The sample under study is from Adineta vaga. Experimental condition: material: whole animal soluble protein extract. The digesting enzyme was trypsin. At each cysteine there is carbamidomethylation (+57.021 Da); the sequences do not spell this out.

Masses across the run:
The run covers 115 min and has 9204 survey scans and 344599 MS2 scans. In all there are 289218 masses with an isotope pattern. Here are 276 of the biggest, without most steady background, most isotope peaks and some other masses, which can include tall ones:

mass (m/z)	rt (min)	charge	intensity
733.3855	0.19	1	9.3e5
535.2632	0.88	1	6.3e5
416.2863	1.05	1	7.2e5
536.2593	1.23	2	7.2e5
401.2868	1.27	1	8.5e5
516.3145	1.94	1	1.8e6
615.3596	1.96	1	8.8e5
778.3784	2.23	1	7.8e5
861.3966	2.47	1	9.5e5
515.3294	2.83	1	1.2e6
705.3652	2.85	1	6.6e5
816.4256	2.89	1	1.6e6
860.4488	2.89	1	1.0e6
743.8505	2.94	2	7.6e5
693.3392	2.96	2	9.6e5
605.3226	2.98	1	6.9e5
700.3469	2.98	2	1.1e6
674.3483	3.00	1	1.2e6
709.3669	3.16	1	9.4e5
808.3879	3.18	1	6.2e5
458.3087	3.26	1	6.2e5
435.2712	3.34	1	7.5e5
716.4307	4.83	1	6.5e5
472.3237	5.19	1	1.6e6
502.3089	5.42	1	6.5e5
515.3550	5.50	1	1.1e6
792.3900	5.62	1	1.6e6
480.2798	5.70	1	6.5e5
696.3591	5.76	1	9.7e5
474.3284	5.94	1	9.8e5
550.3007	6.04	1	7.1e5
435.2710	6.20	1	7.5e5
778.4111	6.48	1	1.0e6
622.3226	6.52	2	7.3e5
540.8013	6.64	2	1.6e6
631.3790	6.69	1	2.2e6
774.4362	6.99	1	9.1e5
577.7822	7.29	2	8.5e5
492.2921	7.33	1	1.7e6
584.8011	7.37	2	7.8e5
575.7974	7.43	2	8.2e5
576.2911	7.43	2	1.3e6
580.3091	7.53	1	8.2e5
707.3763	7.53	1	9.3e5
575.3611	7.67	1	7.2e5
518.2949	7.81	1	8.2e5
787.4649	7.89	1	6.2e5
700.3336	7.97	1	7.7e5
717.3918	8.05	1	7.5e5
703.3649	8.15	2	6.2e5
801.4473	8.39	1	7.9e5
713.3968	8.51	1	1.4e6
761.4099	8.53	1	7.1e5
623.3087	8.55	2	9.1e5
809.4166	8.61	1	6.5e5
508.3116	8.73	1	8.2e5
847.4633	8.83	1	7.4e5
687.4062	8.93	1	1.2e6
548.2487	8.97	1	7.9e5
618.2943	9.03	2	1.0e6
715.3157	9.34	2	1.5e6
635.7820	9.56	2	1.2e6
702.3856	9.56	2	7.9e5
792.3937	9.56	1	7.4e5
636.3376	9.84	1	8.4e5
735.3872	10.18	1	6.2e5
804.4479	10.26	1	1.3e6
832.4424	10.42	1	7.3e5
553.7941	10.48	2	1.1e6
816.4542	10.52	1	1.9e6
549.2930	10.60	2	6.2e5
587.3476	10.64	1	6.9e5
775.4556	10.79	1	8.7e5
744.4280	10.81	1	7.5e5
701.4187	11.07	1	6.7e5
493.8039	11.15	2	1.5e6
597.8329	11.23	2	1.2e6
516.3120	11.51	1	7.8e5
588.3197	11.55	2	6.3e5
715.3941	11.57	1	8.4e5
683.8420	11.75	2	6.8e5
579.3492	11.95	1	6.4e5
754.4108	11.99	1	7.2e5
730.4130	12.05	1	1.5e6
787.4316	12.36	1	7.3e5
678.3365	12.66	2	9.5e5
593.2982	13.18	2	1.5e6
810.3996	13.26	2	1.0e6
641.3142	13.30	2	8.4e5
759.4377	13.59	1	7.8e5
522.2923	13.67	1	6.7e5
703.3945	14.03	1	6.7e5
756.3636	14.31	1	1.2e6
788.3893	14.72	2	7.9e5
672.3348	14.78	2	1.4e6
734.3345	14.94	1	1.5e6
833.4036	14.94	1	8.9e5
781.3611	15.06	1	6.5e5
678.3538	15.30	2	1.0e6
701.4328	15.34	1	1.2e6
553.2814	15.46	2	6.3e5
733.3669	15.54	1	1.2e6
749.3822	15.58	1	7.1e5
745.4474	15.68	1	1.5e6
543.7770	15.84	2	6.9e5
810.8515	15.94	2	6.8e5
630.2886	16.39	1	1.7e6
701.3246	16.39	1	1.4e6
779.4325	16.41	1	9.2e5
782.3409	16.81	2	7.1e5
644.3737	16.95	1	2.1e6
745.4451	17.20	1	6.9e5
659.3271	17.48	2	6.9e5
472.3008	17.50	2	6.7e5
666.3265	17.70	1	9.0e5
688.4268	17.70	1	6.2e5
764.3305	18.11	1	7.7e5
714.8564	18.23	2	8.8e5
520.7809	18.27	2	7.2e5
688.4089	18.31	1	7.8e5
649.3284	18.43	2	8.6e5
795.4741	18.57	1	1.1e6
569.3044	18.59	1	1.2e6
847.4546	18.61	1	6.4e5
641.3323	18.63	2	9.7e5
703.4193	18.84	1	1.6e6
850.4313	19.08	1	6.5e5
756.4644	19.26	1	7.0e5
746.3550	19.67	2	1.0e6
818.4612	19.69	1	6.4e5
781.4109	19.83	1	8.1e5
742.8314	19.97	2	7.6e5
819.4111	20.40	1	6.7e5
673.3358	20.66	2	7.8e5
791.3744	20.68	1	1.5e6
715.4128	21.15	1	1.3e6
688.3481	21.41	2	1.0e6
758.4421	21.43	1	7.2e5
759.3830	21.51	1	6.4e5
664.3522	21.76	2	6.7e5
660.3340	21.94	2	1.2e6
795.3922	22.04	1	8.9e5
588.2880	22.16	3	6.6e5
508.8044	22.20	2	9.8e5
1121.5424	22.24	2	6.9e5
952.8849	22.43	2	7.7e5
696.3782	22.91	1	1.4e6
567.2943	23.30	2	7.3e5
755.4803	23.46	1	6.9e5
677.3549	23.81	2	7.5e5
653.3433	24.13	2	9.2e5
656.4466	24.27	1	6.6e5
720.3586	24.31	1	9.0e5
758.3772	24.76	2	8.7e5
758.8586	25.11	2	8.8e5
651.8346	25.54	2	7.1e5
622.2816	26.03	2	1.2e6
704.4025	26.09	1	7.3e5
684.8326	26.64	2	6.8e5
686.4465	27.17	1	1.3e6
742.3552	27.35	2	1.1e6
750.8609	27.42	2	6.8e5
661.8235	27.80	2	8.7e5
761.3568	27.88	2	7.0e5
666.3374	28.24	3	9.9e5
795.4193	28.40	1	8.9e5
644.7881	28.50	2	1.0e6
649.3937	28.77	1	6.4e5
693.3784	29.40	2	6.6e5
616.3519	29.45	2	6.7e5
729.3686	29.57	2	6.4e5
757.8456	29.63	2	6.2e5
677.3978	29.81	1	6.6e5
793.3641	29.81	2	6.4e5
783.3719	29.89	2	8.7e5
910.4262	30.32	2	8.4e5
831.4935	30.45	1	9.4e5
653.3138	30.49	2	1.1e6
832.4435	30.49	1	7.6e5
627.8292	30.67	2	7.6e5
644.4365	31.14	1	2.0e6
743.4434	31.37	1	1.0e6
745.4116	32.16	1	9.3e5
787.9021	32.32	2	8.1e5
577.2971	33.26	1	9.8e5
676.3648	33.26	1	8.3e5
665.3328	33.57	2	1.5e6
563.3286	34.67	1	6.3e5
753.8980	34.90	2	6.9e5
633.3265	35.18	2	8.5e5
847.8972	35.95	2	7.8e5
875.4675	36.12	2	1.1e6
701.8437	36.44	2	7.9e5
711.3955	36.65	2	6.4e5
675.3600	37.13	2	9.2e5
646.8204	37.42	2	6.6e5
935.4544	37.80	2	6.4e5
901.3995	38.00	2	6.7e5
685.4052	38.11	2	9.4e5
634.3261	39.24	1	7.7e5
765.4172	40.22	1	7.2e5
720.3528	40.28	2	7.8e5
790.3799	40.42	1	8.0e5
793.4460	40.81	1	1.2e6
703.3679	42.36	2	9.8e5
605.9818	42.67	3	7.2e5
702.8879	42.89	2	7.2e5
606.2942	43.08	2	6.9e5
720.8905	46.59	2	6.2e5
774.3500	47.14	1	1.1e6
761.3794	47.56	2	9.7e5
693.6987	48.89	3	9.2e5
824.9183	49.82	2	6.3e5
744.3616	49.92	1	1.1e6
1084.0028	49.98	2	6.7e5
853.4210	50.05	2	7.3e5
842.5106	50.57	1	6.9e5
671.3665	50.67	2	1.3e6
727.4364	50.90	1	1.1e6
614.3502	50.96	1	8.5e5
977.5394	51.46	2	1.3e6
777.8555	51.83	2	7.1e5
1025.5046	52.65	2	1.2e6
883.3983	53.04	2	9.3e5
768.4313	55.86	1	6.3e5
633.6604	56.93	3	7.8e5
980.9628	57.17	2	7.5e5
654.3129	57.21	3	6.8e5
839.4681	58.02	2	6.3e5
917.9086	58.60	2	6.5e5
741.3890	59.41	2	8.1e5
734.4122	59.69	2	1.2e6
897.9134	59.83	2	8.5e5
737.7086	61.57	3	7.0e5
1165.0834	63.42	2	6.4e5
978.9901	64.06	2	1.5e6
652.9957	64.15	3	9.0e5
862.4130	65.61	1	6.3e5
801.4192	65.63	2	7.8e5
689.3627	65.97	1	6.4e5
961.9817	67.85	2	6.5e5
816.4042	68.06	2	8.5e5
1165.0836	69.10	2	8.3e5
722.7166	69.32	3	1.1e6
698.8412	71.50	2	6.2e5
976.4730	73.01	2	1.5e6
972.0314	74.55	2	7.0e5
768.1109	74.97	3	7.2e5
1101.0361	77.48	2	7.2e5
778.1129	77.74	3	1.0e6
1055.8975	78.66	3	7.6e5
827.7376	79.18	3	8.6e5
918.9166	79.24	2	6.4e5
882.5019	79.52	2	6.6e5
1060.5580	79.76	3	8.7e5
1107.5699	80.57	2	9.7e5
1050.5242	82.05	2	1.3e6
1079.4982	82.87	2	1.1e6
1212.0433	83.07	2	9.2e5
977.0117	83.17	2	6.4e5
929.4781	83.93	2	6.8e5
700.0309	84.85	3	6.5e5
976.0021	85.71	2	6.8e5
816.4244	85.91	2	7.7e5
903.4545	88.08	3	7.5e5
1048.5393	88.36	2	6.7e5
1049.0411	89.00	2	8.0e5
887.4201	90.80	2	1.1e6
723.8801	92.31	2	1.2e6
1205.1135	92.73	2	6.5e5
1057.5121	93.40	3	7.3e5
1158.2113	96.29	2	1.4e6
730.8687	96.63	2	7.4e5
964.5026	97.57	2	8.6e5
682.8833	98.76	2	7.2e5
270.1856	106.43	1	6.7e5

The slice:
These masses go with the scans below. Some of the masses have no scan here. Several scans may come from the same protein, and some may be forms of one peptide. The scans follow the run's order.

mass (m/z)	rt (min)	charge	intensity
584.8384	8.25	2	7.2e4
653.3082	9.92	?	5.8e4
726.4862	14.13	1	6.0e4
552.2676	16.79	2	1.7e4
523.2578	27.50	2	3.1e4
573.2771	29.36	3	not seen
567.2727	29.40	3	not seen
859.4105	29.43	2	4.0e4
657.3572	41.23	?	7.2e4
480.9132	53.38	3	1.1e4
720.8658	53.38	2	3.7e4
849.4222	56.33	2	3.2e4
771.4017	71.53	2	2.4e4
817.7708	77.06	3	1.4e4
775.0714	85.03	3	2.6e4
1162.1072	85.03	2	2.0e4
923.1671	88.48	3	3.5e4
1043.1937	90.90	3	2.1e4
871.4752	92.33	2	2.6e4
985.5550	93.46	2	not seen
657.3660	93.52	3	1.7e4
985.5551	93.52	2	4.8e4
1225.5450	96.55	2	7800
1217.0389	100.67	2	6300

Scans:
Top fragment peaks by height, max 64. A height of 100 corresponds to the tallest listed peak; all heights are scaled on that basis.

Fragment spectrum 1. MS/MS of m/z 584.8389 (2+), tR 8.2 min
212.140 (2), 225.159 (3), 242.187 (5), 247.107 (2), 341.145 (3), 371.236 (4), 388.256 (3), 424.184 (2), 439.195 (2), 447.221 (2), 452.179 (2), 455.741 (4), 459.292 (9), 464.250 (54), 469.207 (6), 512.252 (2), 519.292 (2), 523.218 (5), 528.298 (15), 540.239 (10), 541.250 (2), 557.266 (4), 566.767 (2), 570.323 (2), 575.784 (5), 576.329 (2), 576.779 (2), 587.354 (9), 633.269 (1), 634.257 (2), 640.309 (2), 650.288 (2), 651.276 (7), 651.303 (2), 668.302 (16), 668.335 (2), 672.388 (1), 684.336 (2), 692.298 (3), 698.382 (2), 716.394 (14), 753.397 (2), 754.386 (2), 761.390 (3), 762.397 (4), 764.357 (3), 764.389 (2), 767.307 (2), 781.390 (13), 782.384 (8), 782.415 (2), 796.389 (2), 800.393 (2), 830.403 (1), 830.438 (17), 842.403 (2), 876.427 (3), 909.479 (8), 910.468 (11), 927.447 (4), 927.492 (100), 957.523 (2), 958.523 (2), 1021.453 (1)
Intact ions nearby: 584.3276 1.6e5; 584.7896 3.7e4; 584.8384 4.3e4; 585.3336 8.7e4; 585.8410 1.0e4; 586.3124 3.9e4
Matches: {"LKPNEQAQIK": 0.99}
Protein: AAA+ ATPase domain-containing protein (EDS130_LOCUS8074, A0A813XL64, Adineta ricciae)
Assigned peaks: b2-NH3 (225.159), b2 (242.187), int PNE (341.145), y3 (388.256), y8-NH3++ (455.741), y4 (459.292), y8++ (464.250), int PNEQ (469.207), y9-H2O++ (519.292), y9++ (528.298), int PNEQA (540.239), y5-NH3 (570.323), precursor-NH3++ (576.329), y5 (587.354), int PNEQAQ (668.302), y6-H2O (698.382), y6 (716.394), b7-NH3 (764.389), y7 (830.438), b8 (909.479), y8-NH3 (910.468), y8 (927.492)

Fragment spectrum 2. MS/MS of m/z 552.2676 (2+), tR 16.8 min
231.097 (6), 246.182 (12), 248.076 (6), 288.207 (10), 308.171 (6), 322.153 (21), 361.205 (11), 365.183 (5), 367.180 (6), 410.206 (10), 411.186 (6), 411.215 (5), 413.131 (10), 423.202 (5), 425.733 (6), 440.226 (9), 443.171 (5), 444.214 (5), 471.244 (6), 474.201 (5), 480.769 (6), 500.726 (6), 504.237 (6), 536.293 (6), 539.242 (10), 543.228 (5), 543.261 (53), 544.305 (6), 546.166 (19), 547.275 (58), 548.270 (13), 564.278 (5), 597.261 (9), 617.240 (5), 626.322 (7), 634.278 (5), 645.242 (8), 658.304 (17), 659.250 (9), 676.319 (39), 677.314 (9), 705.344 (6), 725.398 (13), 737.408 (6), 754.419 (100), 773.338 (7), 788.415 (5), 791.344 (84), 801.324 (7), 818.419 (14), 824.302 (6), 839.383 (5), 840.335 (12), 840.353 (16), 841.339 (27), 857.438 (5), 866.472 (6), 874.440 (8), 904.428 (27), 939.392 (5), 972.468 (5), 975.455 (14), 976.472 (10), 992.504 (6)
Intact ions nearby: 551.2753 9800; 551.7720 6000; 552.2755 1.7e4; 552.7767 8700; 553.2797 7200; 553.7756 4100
Matches: {"QALDEGEDVK": 0.99}
Protein: AAA+ ATPase domain-containing protein (EDS130_LOCUS8074, A0A813XL64, Adineta ricciae)
Assigned peaks: y2 (246.182), y3 (361.205), b4-H2O (410.206), b4-NH3 (411.186), b5-H2O (539.242), precursor-H2O++ (543.261), y5 (547.275), b6-NH3 (597.261), y6-H2O (658.304), y6 (676.319), y7-H2O (773.338), y7 (791.344), b8-H2O (840.335), y8 (904.428), y9 (975.455)

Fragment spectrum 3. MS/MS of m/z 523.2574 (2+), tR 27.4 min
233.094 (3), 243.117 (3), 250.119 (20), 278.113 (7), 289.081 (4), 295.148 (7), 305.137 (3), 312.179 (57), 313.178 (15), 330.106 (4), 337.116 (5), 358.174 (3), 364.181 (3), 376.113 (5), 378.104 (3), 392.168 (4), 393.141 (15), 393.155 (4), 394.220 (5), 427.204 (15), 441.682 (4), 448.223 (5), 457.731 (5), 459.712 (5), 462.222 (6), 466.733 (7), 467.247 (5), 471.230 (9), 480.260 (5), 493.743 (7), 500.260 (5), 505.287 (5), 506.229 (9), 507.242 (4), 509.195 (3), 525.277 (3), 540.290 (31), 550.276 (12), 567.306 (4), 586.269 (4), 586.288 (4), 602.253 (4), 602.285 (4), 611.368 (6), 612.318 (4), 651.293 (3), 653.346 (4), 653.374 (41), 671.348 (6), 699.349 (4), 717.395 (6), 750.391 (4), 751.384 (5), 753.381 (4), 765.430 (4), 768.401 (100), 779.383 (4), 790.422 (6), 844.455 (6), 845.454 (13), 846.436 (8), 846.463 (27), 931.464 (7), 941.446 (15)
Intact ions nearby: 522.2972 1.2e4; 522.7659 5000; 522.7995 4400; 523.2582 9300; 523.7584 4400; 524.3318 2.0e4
Matches: {"NYDILDHR": 0.99}
Protein: AAA+ ATPase domain-containing protein (EDS130_LOCUS8074, A0A813XL64, Adineta ricciae)
Assigned peaks: a2 (250.119), b2 (278.113), y2-NH3 (295.148), y2 (312.179), b3-NH3 (376.113), b3 (393.141), y3 (427.204), b4 (506.229), y4 (540.290), b5-NH3 (602.285), y5 (653.374), y6-H2O (750.391), y6 (768.401), y7 (931.464)

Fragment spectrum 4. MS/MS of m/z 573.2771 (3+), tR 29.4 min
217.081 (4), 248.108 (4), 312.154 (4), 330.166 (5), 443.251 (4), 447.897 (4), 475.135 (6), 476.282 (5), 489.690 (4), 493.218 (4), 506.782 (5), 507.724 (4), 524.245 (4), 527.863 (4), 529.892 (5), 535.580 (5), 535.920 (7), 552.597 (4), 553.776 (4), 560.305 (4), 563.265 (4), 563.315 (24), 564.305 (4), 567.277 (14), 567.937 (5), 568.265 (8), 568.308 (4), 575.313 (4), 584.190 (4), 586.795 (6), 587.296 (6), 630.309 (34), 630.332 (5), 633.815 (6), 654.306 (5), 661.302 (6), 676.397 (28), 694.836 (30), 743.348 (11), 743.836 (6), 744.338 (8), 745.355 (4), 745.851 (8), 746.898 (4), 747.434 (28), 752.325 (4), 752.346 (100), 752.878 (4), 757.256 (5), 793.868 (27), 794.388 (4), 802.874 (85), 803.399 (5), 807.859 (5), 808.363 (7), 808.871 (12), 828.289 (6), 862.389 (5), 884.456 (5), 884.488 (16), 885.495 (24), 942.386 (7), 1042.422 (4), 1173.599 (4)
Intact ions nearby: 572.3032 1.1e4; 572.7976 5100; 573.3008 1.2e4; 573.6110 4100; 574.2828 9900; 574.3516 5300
Matches: {"LTDESCQHAISSITR": 0.99}
Protein: AAA+ ATPase domain-containing protein (EDS130_LOCUS8074, A0A813XL64, Adineta ricciae)
Assigned peaks: int TD (217.081), b3-H2O (312.154), b3 (330.166), y4 (476.282), y9++ (506.782), y14+++ (535.580), y5 (563.315), precursor-H2O+++ (567.277), y10++ (586.795), y10++ isotope (587.296), y11++ (630.309), y6 (676.397), y12++ (694.836), y13-H2O++ (743.348), y13-NH3++ (743.836), y13-NH3++ isotope (744.338), y7 (747.434), y13++ (752.346), y14-H2O++ (793.868), y14++ (802.874), y8 (884.488), b9 (1042.422)

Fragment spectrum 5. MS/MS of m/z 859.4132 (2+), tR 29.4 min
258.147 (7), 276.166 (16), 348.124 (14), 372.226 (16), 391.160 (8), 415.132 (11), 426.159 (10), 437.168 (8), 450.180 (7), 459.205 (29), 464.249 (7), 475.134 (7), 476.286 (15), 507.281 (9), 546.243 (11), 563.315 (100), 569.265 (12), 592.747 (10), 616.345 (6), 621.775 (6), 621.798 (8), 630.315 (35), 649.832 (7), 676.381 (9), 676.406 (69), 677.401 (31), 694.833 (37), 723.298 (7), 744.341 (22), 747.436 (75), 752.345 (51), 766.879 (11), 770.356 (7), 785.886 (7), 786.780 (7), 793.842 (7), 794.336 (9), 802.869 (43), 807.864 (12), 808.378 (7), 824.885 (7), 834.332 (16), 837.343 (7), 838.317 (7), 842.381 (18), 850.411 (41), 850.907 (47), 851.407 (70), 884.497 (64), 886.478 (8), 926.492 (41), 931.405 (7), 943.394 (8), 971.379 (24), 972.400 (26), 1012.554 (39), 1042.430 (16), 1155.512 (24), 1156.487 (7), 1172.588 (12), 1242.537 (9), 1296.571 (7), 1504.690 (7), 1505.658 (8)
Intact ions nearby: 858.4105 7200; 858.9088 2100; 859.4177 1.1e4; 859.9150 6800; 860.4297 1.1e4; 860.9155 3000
The same neutral mass as scan 4, at another charge and at about the same time. Shared peaks include scan 4's y5, y6, y7, y8, y11++, y12++, y13++ and y14++.
Matches: {"LTDESCQHAISSITR": 0.99}
Protein: AAA+ ATPase domain-containing protein (EDS130_LOCUS8074, A0A813XL64, Adineta ricciae)
Assigned peaks: y2 (276.166), y3-NH3 (372.226), int CQH (426.159), b4 (459.205), y4 (476.286), b5 (546.243), y5 (563.315), b11++ (621.775), y11-NH3++ (621.798), y11++ (630.315), y6 (676.406), y12++ (694.833), y7 (747.436), y13++ (752.345), y14++ (802.869), b7 (834.332), precursor-H2O++ (850.411), precursor-NH3++ (850.907), precursor-NH3++ isotope (851.407), y8 (884.497), a8 (943.394), b8 (971.379), y9 (1012.554), b9 (1042.430), b10 (1155.512), y10 (1172.588), b11 (1242.537)

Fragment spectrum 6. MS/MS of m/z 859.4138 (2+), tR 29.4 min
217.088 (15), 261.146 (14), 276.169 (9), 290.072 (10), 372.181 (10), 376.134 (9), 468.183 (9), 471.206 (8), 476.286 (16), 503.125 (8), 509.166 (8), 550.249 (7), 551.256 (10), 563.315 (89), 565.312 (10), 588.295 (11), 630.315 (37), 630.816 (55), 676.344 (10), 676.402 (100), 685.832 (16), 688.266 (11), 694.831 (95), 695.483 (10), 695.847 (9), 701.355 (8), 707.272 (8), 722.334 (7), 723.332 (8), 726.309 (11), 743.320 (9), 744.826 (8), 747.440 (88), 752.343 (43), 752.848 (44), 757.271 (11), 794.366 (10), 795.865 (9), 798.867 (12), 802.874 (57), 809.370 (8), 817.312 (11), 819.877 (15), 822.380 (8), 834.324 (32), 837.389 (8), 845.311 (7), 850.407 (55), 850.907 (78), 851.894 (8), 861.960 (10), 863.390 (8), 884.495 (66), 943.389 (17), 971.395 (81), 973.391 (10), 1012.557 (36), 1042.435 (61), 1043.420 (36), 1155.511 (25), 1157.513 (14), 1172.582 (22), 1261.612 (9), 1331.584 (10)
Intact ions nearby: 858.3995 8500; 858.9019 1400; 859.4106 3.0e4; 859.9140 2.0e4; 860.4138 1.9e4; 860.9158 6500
Same precursor as scan 5 and at about the same time. The peaks in common include scan 5's y7, y8, y9, y10, y11++, y12++, y13++ and y14++.
Matches: {"LTDESCQHAISSITR": 0.99}
Protein: AAA+ ATPase domain-containing protein (EDS130_LOCUS8074, A0A813XL64, Adineta ricciae)
Assigned peaks: y2 (276.169), y4 (476.286), y5 (563.315), y11++ (630.315), y11++ isotope (630.816), y6 (676.402), y12-H2O++ (685.832), b6-H2O (688.266), y12++ (694.831), y7 (747.440), y13++ (752.343), y13++ isotope (752.848), y14-NH3++ (794.366), y14++ (802.874), b7-NH3 (817.312), b7 (834.324), precursor-H2O++ (850.407), precursor-NH3++ (850.907), y8 (884.495), b8 (971.395), y9 (1012.557), b9 (1042.435), b10 (1155.511), y10 (1172.582)

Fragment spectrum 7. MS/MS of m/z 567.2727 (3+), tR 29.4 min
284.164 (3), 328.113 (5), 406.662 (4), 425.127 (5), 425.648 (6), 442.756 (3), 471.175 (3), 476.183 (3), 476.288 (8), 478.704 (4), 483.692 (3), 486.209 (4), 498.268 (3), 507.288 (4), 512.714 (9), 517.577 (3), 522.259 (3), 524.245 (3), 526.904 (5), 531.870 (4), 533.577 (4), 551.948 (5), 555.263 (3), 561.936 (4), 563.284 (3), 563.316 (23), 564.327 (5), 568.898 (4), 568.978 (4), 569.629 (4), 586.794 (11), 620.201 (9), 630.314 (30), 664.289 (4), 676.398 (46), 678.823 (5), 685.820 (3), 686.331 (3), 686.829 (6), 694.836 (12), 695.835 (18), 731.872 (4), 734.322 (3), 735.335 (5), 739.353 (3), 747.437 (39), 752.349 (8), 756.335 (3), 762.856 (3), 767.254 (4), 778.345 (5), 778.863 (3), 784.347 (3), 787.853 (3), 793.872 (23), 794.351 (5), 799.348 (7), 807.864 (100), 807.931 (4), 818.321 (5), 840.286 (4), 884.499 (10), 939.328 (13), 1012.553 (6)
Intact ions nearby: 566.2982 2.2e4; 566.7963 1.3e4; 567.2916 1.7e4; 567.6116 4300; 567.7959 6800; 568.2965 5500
Relative to scan 4, the neutral mass is about 18.01 Da lighter. The peaks in common include that scan's y5, y6, y7, y8, y10++, y11++, y12++ and y13++. Moved by the same mass, divided by the ion's charge: scan 4's y14++ to 793.872.
Matches: {"LT(-h2o)DESCQHAISSITR": 0.85}
Protein: AAA+ ATPase domain-containing protein (EDS130_LOCUS8074, A0A813XL64, Adineta ricciae)
Assigned peaks: a3 (284.164), int T(-h2o)DE (328.113), y8++ (442.756), y4 (476.288), y9-NH3++ (498.268), b9++ (512.714), y5 (563.316), y10++ (586.794), y11++ (630.314), y6 (676.398), y12-H2O++ (685.820), y12-NH3++ (686.331), y12++ (694.836), y7 (747.437), y13++ (752.349), y14++ (793.872), y8 (884.499), y9 (1012.553)

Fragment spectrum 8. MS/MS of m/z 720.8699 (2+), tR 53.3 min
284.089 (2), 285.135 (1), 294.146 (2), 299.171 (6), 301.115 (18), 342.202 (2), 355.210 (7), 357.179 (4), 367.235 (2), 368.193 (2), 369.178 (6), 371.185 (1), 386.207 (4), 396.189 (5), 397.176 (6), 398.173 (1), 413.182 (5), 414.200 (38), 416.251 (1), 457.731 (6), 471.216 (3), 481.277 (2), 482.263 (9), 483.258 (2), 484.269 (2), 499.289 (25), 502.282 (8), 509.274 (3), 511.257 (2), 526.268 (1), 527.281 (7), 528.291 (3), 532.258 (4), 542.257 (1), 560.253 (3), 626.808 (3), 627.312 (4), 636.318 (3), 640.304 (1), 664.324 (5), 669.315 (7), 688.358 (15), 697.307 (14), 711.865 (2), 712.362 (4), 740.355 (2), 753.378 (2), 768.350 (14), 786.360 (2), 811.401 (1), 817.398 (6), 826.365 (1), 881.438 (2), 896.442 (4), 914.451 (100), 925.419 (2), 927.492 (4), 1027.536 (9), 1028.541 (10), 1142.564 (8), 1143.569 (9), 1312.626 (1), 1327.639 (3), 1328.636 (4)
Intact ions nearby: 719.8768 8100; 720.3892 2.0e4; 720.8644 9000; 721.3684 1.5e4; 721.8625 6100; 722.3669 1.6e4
Matches: {"IGQDIPEWFHAK": 0.99}
Protein: AAA+ ATPase domain-containing protein (EDS130_LOCUS8074, A0A813XL64, Adineta ricciae)
Assigned peaks: int FH (285.135), b3 (299.171), int GQD (301.115), y3 (355.210), int QDI (357.179), b4-H2O (396.189), b4-NH3 (397.176), int PEW (413.182), b4 (414.200), y7++ (457.731), int WFH (471.216), y4-H2O (484.269), a5 (499.289), y4 (502.282), b5-H2O (509.274), int IPEW (526.268), b5 (527.281), int PEWF (560.253), y10-H2O++ (626.808), y10-H2O++ isotope (627.312), y11++ (664.324), y5 (688.358), int PEWFH (697.307), precursor-H2O++ (711.865), precursor-NH3++ (712.362), b7 (753.378), int PEWFHA (768.350), y6 (817.398), y7-H2O (896.442), y7 (914.451), y8 (1027.536), y8 isotope (1028.541), y9 (1142.564), y9 isotope (1143.569), y11 (1327.639), y11 isotope (1328.636)

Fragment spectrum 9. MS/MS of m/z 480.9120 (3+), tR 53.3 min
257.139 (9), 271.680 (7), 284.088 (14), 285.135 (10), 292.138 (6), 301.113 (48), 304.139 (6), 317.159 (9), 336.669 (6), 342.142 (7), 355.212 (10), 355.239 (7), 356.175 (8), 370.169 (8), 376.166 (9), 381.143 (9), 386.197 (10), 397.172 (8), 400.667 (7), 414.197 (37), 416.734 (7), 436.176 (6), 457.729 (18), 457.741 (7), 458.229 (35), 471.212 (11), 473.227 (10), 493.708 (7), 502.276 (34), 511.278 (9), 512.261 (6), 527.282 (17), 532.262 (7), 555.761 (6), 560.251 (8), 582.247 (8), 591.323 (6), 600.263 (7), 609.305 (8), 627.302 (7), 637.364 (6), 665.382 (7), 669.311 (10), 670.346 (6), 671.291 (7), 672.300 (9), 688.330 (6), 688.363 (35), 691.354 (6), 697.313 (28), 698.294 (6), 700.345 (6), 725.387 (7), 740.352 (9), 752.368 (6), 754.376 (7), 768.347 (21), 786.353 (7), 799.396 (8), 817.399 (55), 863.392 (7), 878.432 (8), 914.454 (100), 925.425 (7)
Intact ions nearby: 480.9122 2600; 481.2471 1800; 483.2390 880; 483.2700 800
Same neutral mass as scan 8, at another charge and at about the same time. The peaks in common include that scan's b4, b5, y3, y4, y5, y6, y7 and y7++.
Matches: {"IGQDIPEWFHAK": 0.99}
Protein: AAA+ ATPase domain-containing protein (EDS130_LOCUS8074, A0A813XL64, Adineta ricciae)
Assigned peaks: int GQD (301.113), y3 (355.212), int FHA (356.175), b4-NH3 (397.172), b4 (414.197), y7++ (457.729), int WFH (471.212), y4 (502.276), b5 (527.282), int PEWF (560.251), y10-NH3++ (627.302), y5 (688.363), int PEWFH (697.313), int PEWFHA (768.347), y6-H2O (799.396), y6 (817.399), y7 (914.454)

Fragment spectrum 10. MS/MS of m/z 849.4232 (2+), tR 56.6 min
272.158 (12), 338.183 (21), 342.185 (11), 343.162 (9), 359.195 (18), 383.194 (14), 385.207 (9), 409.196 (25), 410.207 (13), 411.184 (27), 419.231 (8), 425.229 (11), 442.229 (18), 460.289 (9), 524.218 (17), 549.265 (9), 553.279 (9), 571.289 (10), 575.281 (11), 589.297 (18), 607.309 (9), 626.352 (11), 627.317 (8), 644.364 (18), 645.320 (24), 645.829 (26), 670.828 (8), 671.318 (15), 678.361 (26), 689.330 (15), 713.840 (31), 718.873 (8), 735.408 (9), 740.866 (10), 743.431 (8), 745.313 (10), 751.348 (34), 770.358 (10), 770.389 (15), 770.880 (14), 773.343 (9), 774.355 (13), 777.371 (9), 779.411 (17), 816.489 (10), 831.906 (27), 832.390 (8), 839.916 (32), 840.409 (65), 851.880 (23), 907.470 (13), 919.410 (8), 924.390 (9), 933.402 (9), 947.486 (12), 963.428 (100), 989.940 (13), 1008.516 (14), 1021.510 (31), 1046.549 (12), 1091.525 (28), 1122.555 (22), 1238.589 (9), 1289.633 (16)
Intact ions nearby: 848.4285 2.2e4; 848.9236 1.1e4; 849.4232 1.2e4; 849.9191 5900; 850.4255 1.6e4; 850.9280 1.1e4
Matches: {"SAISTFKPDVQDMMK": 0.99}
Protein: AAA+ ATPase domain-containing protein (EDS130_LOCUS8074, A0A813XL64, Adineta ricciae)
Assigned peaks: b3 (272.158), int DVQ (343.162), b4 (359.195), y3 (409.196), b5-H2O (442.229), y4 (524.218), b6-H2O (589.297), b6 (607.309), b12++ (645.320), y12++ (713.840), b7 (735.408), y6 (751.348), y13++ (770.389), precursor-H2O++ (840.409), b9 (947.486), y8 (963.428), b10 (1046.549), y9 (1091.525), y10 (1238.589), b12 (1289.633)

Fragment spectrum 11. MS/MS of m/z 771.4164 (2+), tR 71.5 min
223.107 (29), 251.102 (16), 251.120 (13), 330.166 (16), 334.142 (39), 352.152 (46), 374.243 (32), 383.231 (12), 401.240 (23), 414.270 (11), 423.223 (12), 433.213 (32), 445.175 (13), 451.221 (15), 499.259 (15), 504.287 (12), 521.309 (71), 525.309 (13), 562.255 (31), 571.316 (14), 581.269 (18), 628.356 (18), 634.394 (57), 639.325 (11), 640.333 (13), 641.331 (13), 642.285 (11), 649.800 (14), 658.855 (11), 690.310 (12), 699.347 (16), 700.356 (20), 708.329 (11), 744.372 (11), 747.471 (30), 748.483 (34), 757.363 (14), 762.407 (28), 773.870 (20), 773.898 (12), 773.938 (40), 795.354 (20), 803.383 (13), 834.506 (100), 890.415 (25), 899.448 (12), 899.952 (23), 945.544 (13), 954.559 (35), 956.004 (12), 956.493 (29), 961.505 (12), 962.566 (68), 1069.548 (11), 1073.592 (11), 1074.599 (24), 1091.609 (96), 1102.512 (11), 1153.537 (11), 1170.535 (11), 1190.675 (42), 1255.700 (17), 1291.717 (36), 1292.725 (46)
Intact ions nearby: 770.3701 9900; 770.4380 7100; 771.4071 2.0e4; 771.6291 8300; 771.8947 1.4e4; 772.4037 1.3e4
Matches: {"SYTVEQSLLFLNK": 0.99}
Protein: AAA+ ATPase domain-containing protein (EDS130_LOCUS8074, A0A813XL64, Adineta ricciae)
Assigned peaks: a2 (223.107), b2 (251.102), int TVE (330.166), b3-H2O (334.142), b3 (352.152), y3 (374.243), a4 (423.223), b4-H2O (433.213), b4 (451.221), y4-NH3 (504.287), y4 (521.309), b5-H2O (562.255), y5 (634.394), b6-H2O (690.310), b6 (708.329), y6 (747.471), precursor-H2O++ (762.407), b7 (795.354), y7 (834.506), b8-H2O (890.415), y8-NH3 (945.544), y8 (962.566), y9-H2O (1073.592), y9-NH3 (1074.599), y9 (1091.609), y10 (1190.675), y11 (1291.717), y11 isotope (1292.725)

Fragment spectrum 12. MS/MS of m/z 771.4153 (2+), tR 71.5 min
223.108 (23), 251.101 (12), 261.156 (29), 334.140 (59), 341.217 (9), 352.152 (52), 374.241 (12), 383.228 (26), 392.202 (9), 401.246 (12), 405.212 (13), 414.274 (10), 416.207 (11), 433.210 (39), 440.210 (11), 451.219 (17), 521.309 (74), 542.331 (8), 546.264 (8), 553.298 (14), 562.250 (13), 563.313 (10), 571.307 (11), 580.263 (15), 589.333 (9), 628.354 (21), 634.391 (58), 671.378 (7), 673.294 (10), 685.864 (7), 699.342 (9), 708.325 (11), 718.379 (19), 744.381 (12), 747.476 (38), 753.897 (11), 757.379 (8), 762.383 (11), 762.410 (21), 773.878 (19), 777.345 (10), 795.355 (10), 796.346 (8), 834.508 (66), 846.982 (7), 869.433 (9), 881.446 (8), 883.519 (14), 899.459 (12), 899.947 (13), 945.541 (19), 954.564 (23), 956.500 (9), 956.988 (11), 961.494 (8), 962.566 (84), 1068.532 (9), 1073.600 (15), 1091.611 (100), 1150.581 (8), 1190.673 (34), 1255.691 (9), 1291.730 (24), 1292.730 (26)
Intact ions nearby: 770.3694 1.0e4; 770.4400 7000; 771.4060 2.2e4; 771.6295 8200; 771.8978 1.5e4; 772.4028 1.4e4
Same precursor as scan 11 and at about the same time. Recurring here: scan 11's y4, y5, y6, y7, y8, y9, y10 and y11.
Matches: {"SYTVEQSLLFLNK": 0.99}
Protein: AAA+ ATPase domain-containing protein (EDS130_LOCUS8074, A0A813XL64, Adineta ricciae)
Assigned peaks: a2 (223.108), b2 (251.101), y2 (261.156), b3-H2O (334.140), b3 (352.152), y3 (374.241), b4-H2O (433.210), b4 (451.219), y4 (521.309), b5-H2O (562.250), b5 (580.263), y5 (634.391), b6 (708.325), y6 (747.476), precursor-H2O++ (762.410), b7-H2O (777.345), b7 (795.355), y7 (834.508), y8-NH3 (945.541), y8 (962.566), y9-H2O (1073.600), y9 (1091.611), b10-H2O (1150.581), y10 (1190.673), y11 (1291.730), y11 isotope (1292.730)

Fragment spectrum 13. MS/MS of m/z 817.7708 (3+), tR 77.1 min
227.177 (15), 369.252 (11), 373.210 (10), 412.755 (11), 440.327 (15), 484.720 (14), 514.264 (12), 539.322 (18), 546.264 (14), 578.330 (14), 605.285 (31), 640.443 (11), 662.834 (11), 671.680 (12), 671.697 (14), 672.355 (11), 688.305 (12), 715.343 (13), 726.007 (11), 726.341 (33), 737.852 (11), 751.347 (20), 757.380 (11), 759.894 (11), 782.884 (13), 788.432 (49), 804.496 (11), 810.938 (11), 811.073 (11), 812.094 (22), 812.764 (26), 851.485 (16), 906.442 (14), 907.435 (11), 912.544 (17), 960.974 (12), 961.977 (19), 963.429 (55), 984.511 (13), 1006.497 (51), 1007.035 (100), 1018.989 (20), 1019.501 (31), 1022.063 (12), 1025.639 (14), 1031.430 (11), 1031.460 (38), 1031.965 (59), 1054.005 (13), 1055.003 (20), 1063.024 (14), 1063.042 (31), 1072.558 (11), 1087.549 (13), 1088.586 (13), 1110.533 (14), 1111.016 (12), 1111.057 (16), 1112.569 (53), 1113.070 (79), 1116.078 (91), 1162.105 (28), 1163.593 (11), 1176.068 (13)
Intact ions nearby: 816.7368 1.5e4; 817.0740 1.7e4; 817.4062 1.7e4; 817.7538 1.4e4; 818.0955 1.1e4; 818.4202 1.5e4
Compared with scan 10, the neutral mass is about 753.46 Da heavier. The peaks in common include scan 10's y6 and y8. Shifted by that mass, divided by the ion's charge: scan 10's b3 to 1025.639 (b10 here), b12++ to 1022.063 (b19++ here).
Matches: {"KVVLSLNSAISTFKPDVQDMMK": 0.99}
Protein: AAA+ ATPase domain-containing protein (EDS130_LOCUS8074, A0A813XL64, Adineta ricciae)
Assigned peaks: int AIST (373.210), b8-NH3++ (412.755), b4 (440.327), y9++ (546.264), b6 (640.443), y6 (751.347), precursor-NH3+++ (812.094), y16++ (906.442), b9 (912.544), y8 (963.429), y18++ (1006.497), b19++ (1022.063), b10 (1025.639), y19++ (1063.042), y20++ (1112.569), y20++ isotope (1113.070), y21++ (1162.105)

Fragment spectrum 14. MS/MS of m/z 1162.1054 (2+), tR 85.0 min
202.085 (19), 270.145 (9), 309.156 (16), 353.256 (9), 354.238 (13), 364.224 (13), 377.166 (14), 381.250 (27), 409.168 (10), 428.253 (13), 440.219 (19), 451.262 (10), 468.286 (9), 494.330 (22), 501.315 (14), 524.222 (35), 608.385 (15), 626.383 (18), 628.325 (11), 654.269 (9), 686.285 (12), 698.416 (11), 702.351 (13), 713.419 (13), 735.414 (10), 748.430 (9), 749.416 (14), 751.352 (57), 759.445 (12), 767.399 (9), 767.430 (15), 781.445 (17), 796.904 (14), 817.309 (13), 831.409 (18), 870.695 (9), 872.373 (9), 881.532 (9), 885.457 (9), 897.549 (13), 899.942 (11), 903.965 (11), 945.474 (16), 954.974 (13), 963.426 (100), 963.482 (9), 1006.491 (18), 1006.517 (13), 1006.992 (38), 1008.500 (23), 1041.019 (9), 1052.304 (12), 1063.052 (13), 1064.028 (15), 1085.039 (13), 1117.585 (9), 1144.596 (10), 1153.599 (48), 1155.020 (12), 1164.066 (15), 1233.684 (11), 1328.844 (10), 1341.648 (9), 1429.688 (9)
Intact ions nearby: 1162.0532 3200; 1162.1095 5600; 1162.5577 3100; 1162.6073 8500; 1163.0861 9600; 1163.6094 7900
Compared with scan 13, this peptide measures about 128.09 Da lighter. The peaks in common include scan 13's y6, y8, y18++ and y19++. Shifted by that mass: scan 13's b10 to 897.549 (b9 here).
Matches: {"VVLSLNSAISTFKPDVQDMMK": 0.90}
Protein: AAA+ ATPase domain-containing protein (EDS130_LOCUS8074, A0A813XL64, Adineta ricciae)
Assigned peaks: b4-H2O (381.250), int LSLN (428.253), b5-H2O (494.330), y4 (524.222), b6-H2O (608.385), b6 (626.383), int PDVQDM (686.285), b7 (713.419), y6 (751.352), b8-NH3 (767.430), y14-H2O++ (796.904), b9 (897.549), y8 (963.426), y18++ (1006.491), y18++ isotope (1006.992), y19++ (1063.052), precursor-NH3++ (1153.599)

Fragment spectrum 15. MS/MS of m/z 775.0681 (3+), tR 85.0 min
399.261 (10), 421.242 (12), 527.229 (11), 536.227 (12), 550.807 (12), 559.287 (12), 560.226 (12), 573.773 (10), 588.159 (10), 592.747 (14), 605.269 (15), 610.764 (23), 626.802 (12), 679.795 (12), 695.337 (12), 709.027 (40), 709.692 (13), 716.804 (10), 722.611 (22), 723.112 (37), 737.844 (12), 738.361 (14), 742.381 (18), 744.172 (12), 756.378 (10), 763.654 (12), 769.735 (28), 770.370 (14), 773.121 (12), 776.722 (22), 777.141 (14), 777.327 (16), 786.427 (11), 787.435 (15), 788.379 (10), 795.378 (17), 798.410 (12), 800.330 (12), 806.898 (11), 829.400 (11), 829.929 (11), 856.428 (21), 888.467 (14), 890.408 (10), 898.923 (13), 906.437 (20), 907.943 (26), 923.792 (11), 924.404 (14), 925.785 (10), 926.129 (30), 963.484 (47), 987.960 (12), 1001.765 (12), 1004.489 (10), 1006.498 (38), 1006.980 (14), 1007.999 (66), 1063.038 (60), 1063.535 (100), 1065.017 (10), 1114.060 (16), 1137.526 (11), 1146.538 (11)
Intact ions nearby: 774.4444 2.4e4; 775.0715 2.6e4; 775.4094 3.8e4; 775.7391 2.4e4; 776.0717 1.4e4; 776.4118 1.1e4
Relative to scan 13, the neutral mass is about 128.11 Da lighter. Shared peaks include scan 13's y16++, y18++ and y19++.
Matches: {"VVLSLNSAISTFKPDVQDMMK": 0.90}
Protein: AAA+ ATPase domain-containing protein (EDS130_LOCUS8074, A0A813XL64, Adineta ricciae)
Assigned peaks: b4 (399.261), y19+++ (709.027), y16++ (906.437), y18++ (1006.498), y19++ (1063.038), y19++ isotope (1063.535)

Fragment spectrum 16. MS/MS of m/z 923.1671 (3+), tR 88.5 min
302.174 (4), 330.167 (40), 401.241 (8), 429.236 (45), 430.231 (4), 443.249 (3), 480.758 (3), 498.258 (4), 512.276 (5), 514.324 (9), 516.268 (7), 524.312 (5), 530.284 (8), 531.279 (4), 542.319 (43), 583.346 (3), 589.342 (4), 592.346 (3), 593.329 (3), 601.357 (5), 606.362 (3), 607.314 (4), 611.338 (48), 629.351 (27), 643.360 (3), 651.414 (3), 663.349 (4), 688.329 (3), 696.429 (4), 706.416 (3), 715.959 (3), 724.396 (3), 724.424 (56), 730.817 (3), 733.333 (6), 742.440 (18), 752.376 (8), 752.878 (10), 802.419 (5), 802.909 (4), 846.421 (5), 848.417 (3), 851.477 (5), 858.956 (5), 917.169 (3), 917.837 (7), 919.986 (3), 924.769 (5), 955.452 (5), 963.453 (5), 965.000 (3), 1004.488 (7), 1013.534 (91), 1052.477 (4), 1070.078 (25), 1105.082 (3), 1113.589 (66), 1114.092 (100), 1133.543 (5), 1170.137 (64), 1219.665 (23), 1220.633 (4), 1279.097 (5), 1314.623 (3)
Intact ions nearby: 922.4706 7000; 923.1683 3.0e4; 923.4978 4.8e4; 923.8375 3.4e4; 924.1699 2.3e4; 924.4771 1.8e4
Matches: {"TDIVLSIPNVLVKPSLDDMQSQLNK": 0.90}
Protein: AAA+ ATPase domain-containing protein (EDS130_LOCUS8074, A0A813XL64, Adineta ricciae)
Assigned peaks: a3 (302.174), b3 (330.167), a4 (401.241), b4 (429.236), a5 (514.324), b5-H2O (524.312), b5 (542.319), y5 (589.342), a6 (601.357), b6-H2O (611.338), b6 (629.351), int PNVLVK (651.414), y12++ (688.329), b7-H2O (724.424), b7 (742.440), y13++ (752.376), y13++ isotope (752.878), y7 (848.417), precursor-H2O+++ (917.169), y8 (963.453), y17++ (965.000), y18++ (1013.534), y19++ (1070.078), y20-NH3++ (1105.082), y20++ (1113.589), y20++ isotope (1114.092), y21++ (1170.137), y22++ (1219.665)

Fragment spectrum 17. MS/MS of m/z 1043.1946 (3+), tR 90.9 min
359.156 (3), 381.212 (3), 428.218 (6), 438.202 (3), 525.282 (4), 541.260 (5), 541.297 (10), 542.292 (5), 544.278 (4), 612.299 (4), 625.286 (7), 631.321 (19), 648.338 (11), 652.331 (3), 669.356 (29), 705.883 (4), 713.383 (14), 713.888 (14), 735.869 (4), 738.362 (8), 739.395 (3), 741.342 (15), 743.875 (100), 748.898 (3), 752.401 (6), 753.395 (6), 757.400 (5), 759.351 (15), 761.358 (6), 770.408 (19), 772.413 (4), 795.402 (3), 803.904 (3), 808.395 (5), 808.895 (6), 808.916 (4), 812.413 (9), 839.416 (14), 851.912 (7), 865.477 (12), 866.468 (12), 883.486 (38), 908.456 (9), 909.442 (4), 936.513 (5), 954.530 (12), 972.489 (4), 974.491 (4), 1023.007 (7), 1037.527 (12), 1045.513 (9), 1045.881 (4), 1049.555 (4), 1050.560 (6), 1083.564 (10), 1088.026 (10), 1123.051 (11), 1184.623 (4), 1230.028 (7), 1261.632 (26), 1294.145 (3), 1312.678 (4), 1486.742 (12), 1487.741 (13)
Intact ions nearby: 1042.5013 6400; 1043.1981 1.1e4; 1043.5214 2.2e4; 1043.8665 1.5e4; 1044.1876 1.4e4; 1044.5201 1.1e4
Matches: {"IENALQTIAETQLSEPQPDPITLDEFSK": 0.99}
Protein: AAA+ ATPase domain-containing protein (EDS130_LOCUS8074, A0A813XL64, Adineta ricciae)
Assigned peaks: int ETQ (359.156), y3 (381.212), b4 (428.218), int PQPD (438.202), y9++ (525.282), b5 (541.297), y5 (625.286), y11++ (631.321), int PQPDPI (648.338), b6-NH3 (652.331), b6 (669.356), y6 (738.362), y13++ (743.875), b7-H2O (752.401), b7 (770.408), y14++ (808.395), y14++ isotope (808.895), y7 (839.416), y15++ (851.912), b8-H2O (865.477), b8-NH3 (866.468), b8 (883.486), y16++ (908.456), b9-H2O (936.513), b9 (954.530), y17++ (972.489), y18++ (1023.007), precursor-NH3+++ (1037.527), y9 (1049.555), b10 (1083.564), y20++ (1123.051), b11 (1184.623), y11 (1261.632), y23++ (1294.145), b12 (1312.678), y13 (1486.742), y13 isotope (1487.741)

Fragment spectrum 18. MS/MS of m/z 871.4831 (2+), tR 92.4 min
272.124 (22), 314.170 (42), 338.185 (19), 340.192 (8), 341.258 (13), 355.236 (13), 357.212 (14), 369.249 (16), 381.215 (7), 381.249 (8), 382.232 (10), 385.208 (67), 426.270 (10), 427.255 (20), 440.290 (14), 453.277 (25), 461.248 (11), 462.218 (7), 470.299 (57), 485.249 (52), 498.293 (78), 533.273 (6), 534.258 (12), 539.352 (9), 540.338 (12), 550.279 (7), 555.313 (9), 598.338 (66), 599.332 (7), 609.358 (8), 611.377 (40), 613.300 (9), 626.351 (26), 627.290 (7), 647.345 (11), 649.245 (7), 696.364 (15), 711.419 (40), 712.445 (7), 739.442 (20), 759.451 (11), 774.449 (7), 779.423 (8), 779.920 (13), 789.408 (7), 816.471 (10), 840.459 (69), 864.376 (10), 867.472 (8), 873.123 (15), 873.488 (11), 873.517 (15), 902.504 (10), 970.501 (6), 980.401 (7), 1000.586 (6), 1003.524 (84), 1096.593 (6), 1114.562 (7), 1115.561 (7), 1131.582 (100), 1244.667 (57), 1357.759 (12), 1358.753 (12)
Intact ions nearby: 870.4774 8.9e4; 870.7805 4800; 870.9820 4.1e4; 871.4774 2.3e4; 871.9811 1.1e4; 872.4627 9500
Matches: {"IAEALLQYEILFYR": 0.99}
Protein: AAA+ ATPase domain-containing protein (EDS130_LOCUS8074, A0A813XL64, Adineta ricciae)
Assigned peaks: int AEA (272.124), b3 (314.170), y2 (338.185), int LLQ (355.236), a4 (357.212), b4 (385.208), int ALLQ (426.270), int EALL (427.255), a5 (470.299), y3 (485.249), b5 (498.293), int LQYE (534.258), y4 (598.338), b6 (611.377), y5 (711.419), b7 (739.442), y12++ (779.423), y12++ isotope (779.920), y6 (840.459), b8 (902.504), y7 (1003.524), y8-NH3 (1114.562), y8-NH3 isotope (1115.561), y8 (1131.582), y9 (1244.667), y10 (1357.759), y10 isotope (1358.753)

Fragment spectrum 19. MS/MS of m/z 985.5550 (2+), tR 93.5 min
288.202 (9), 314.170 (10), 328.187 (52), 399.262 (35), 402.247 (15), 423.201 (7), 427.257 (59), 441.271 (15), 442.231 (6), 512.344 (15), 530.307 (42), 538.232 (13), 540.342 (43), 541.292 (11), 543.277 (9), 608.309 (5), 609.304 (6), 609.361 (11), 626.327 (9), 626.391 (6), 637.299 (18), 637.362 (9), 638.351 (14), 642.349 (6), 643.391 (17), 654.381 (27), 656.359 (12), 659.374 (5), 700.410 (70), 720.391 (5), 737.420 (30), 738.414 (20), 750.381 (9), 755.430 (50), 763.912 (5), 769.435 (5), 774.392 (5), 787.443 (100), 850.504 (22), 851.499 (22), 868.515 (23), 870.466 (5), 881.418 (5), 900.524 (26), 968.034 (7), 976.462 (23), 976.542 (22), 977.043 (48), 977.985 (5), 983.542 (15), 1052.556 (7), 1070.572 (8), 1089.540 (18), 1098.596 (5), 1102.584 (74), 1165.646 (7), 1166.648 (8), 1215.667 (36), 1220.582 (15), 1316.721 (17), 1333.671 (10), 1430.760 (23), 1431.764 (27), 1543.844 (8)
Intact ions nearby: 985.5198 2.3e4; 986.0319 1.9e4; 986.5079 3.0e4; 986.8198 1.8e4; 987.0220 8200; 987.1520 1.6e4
Matches: {"IVDVLNTIDSLSGLQNIR": 0.99}
Protein: AAA+ ATPase domain-containing protein (EDS130_LOCUS8074, A0A813XL64, Adineta ricciae)
Assigned peaks: y2 (288.202), int VDV (314.170), b3 (328.187), a4 (399.262), y3 (402.247), b4 (427.257), int DVLN (442.231), a5 (512.344), y4 (530.307), b5 (540.342), y10-NH3++ (543.277), a6 (626.391), b6-NH3 (637.362), y5 (643.391), b6 (654.381), y6 (700.410), b7-H2O (737.420), b7 (755.430), y14-NH3++ (763.912), y7-H2O (769.435), y7 (787.443), b8-H2O (850.504), b8 (868.515), y16-H2O++ (870.466), y8 (900.524), precursor-H2O++ (976.542), precursor-NH3++ (977.043), b9 (983.542), b10-H2O (1052.556), b10 (1070.572), y10 (1102.584), b11-H2O (1165.646), b11-H2O isotope (1166.648), y11 (1215.667), y12 (1316.721), y13 (1430.760), y13 isotope (1431.764), y14 (1543.844)

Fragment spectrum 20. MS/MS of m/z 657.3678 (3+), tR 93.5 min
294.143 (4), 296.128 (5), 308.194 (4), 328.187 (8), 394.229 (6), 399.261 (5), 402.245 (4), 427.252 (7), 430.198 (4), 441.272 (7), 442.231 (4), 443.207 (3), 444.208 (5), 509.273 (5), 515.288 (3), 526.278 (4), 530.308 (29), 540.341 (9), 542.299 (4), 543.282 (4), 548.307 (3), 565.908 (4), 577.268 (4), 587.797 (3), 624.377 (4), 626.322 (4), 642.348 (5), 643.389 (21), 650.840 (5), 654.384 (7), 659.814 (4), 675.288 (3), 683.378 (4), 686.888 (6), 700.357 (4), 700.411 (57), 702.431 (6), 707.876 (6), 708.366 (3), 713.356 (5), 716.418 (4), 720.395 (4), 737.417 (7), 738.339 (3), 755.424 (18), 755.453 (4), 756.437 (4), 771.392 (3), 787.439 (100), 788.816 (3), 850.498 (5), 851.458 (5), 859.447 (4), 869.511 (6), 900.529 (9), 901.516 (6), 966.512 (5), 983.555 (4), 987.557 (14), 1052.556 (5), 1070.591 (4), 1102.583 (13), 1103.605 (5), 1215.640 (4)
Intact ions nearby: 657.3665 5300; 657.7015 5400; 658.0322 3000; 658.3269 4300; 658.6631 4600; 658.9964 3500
The same neutral mass as scan 19, at another charge and at about the same time. Shared peaks include that scan's b10, y3, y4, y5, y6, y7, y8 and y10.
Matches: {"IVDVLNTIDSLSGLQNIR": 0.99}
Protein: AAA+ ATPase domain-containing protein (EDS130_LOCUS8074, A0A813XL64, Adineta ricciae)
Assigned peaks: b3 (328.187), y7++ (394.229), a4 (399.261), y3 (402.245), b4 (427.252), int DVLN (442.231), int NTID (444.208), y4 (530.308), b5 (540.341), y10-NH3++ (543.282), y15+++ (548.307), y5 (643.389), b6 (654.384), y6-NH3 (683.378), y6 (700.411), b7-H2O (737.417), b7 (755.424), y7 (787.439), b8-H2O (850.498), y8 (900.529), b9-NH3 (966.512), b9 (983.555), y9 (987.557), b10-H2O (1052.556), b10 (1070.591), y10 (1102.583)

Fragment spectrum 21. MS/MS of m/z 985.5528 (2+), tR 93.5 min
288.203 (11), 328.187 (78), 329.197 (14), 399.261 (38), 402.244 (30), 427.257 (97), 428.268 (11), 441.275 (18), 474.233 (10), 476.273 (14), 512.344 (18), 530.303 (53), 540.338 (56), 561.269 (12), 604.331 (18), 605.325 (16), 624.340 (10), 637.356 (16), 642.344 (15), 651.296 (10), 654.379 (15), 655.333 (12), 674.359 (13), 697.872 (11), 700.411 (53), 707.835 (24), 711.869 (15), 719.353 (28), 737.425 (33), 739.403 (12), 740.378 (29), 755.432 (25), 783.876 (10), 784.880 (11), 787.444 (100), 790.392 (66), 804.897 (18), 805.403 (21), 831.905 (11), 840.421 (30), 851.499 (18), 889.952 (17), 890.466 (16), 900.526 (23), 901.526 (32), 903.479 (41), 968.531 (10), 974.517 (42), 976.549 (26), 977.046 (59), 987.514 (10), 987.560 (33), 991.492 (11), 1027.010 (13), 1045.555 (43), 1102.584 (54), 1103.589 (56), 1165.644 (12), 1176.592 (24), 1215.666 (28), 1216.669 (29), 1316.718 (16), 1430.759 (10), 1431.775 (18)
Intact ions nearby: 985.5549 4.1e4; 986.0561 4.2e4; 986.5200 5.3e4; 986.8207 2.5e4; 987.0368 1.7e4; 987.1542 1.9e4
The same precursor as scan 19 and at about the same time. Recurring here: scan 19's y4, y6, y7, y8, y10, y11, y12 and y13.
Matches: {"IVDVLNTIDSLSGLQNIR": 0.99}
Protein: AAA+ ATPase domain-containing protein (EDS130_LOCUS8074, A0A813XL64, Adineta ricciae)
Assigned peaks: y2 (288.203), b3 (328.187), a4 (399.261), y3 (402.244), b4 (427.257), a5 (512.344), y4 (530.303), b5 (540.338), b6-NH3 (637.356), b6 (654.379), y6 (700.411), b7-H2O (737.425), b7 (755.432), y7 (787.444), y8 (900.526), precursor-H2O++ (976.549), precursor-NH3++ (977.046), y9 (987.560), y10 (1102.584), y10 isotope (1103.589), b11-H2O (1165.644), y11 (1215.666), y11 isotope (1216.669), y12 (1316.718), y13 (1430.759)

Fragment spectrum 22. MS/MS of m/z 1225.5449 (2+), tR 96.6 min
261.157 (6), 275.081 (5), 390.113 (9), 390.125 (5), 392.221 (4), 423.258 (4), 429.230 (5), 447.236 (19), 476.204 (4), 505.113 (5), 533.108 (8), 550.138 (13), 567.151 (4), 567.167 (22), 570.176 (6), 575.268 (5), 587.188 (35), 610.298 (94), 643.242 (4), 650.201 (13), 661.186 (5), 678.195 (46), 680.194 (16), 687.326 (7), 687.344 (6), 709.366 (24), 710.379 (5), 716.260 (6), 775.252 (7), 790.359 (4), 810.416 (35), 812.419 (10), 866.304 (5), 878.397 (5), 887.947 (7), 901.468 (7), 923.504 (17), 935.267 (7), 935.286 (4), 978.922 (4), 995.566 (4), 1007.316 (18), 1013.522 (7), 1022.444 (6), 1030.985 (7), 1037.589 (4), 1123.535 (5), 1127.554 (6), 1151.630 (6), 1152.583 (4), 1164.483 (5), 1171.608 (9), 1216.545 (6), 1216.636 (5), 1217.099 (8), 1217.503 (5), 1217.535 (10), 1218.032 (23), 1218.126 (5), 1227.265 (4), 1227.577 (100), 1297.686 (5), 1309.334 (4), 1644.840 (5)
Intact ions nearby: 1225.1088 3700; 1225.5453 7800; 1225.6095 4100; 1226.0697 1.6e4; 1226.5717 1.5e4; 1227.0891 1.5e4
Matches: {"CNDCQPCAFFNLLTVYWNK": 0.99}
Protein: AAA+ ATPase domain-containing protein (EDS130_LOCUS8074, A0A813XL64, Adineta ricciae)
Assigned peaks: y2 (261.157), b2 (275.081), b3 (390.113), y3 (447.236), b4-NH3 (533.108), b4 (550.138), y4 (610.298), a5 (650.201), b5 (678.195), y5 (709.366), b6 (775.252), y6 (810.416), y7 (923.504), b7 (935.286), y16++ (1030.985), precursor-H2O++ (1216.545), y10 (1297.686)

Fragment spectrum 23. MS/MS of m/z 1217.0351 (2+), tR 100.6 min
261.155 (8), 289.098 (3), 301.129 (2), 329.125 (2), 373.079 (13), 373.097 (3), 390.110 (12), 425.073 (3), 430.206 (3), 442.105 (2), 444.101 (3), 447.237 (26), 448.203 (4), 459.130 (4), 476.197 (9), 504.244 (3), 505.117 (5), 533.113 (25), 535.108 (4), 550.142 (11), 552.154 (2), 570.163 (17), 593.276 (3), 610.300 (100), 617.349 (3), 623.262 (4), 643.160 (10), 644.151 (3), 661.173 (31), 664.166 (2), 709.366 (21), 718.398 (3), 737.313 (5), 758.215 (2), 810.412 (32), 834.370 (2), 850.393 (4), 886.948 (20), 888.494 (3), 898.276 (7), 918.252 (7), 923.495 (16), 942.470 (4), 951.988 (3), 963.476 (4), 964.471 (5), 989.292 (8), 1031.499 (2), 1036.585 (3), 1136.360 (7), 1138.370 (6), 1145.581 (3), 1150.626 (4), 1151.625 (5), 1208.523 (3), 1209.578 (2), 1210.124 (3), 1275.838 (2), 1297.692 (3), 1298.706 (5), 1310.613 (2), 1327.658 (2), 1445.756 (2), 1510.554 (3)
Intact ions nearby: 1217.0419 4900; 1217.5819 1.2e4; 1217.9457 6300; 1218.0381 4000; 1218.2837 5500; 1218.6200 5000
Matches: none found

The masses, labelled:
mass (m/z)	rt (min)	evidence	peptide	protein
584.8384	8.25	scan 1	LKPNEQAQIK	AAA+ ATPase domain-containing protein (A0A813XL64)
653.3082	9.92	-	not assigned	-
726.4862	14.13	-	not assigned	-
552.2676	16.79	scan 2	QALDEGEDVK	AAA+ ATPase domain-containing protein (A0A813XL64)
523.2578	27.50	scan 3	NYDILDHR	AAA+ ATPase domain-containing protein (A0A813XL64)
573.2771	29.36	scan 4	LTDESCQHAISSITR	AAA+ ATPase domain-containing protein (A0A813XL64)
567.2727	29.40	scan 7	LT(-h2o)DESCQHAISSITR	AAA+ ATPase domain-containing protein (A0A813XL64)
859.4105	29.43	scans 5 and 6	LTDESCQHAISSITR	AAA+ ATPase domain-containing protein (A0A813XL64)
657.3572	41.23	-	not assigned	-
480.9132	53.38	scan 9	IGQDIPEWFHAK	AAA+ ATPase domain-containing protein (A0A813XL64)
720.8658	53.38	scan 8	IGQDIPEWFHAK	AAA+ ATPase domain-containing protein (A0A813XL64)
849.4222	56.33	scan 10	SAISTFKPDVQDMMK	AAA+ ATPase domain-containing protein (A0A813XL64)
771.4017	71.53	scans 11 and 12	SYTVEQSLLFLNK	AAA+ ATPase domain-containing protein (A0A813XL64)
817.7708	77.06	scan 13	KVVLSLNSAISTFKPDVQDMMK	AAA+ ATPase domain-containing protein (A0A813XL64)
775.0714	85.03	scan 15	VVLSLNSAISTFKPDVQDMMK	AAA+ ATPase domain-containing protein (A0A813XL64)
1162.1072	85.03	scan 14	VVLSLNSAISTFKPDVQDMMK	AAA+ ATPase domain-containing protein (A0A813XL64)
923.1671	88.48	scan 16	TDIVLSIPNVLVKPSLDDMQSQLNK	AAA+ ATPase domain-containing protein (A0A813XL64)
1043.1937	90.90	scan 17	IENALQTIAETQLSEPQPDPITLDEFSK	AAA+ ATPase domain-containing protein (A0A813XL64)
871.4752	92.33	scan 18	IAEALLQYEILFYR	AAA+ ATPase domain-containing protein (A0A813XL64)
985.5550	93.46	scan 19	IVDVLNTIDSLSGLQNIR	AAA+ ATPase domain-containing protein (A0A813XL64)
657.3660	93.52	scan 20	IVDVLNTIDSLSGLQNIR	AAA+ ATPase domain-containing protein (A0A813XL64)
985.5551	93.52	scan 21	IVDVLNTIDSLSGLQNIR	AAA+ ATPase domain-containing protein (A0A813XL64)
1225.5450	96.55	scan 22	CNDCQPCAFFNLLTVYWNK	AAA+ ATPase domain-containing protein (A0A813XL64)
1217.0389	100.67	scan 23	not assigned	-

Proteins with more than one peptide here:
- Scans 1, 2, 3, 4, 5, 6, 7, 8, 9, 10, 11, 12, 13, 14, 15, 16, 17, 18, 19, 20, 21 and 22: 14 peptides of AAA+ ATPase domain-containing protein (EDS130_LOCUS8074, A0A813XL64, Adineta ricciae). These scans cover residues 514-531, 553-560, 593-605, 697-710, 859-901, 921-930, 954-972, 1015-1039, 1047-1058, 1071-1080 and 1103-1124 of its 5078 residues.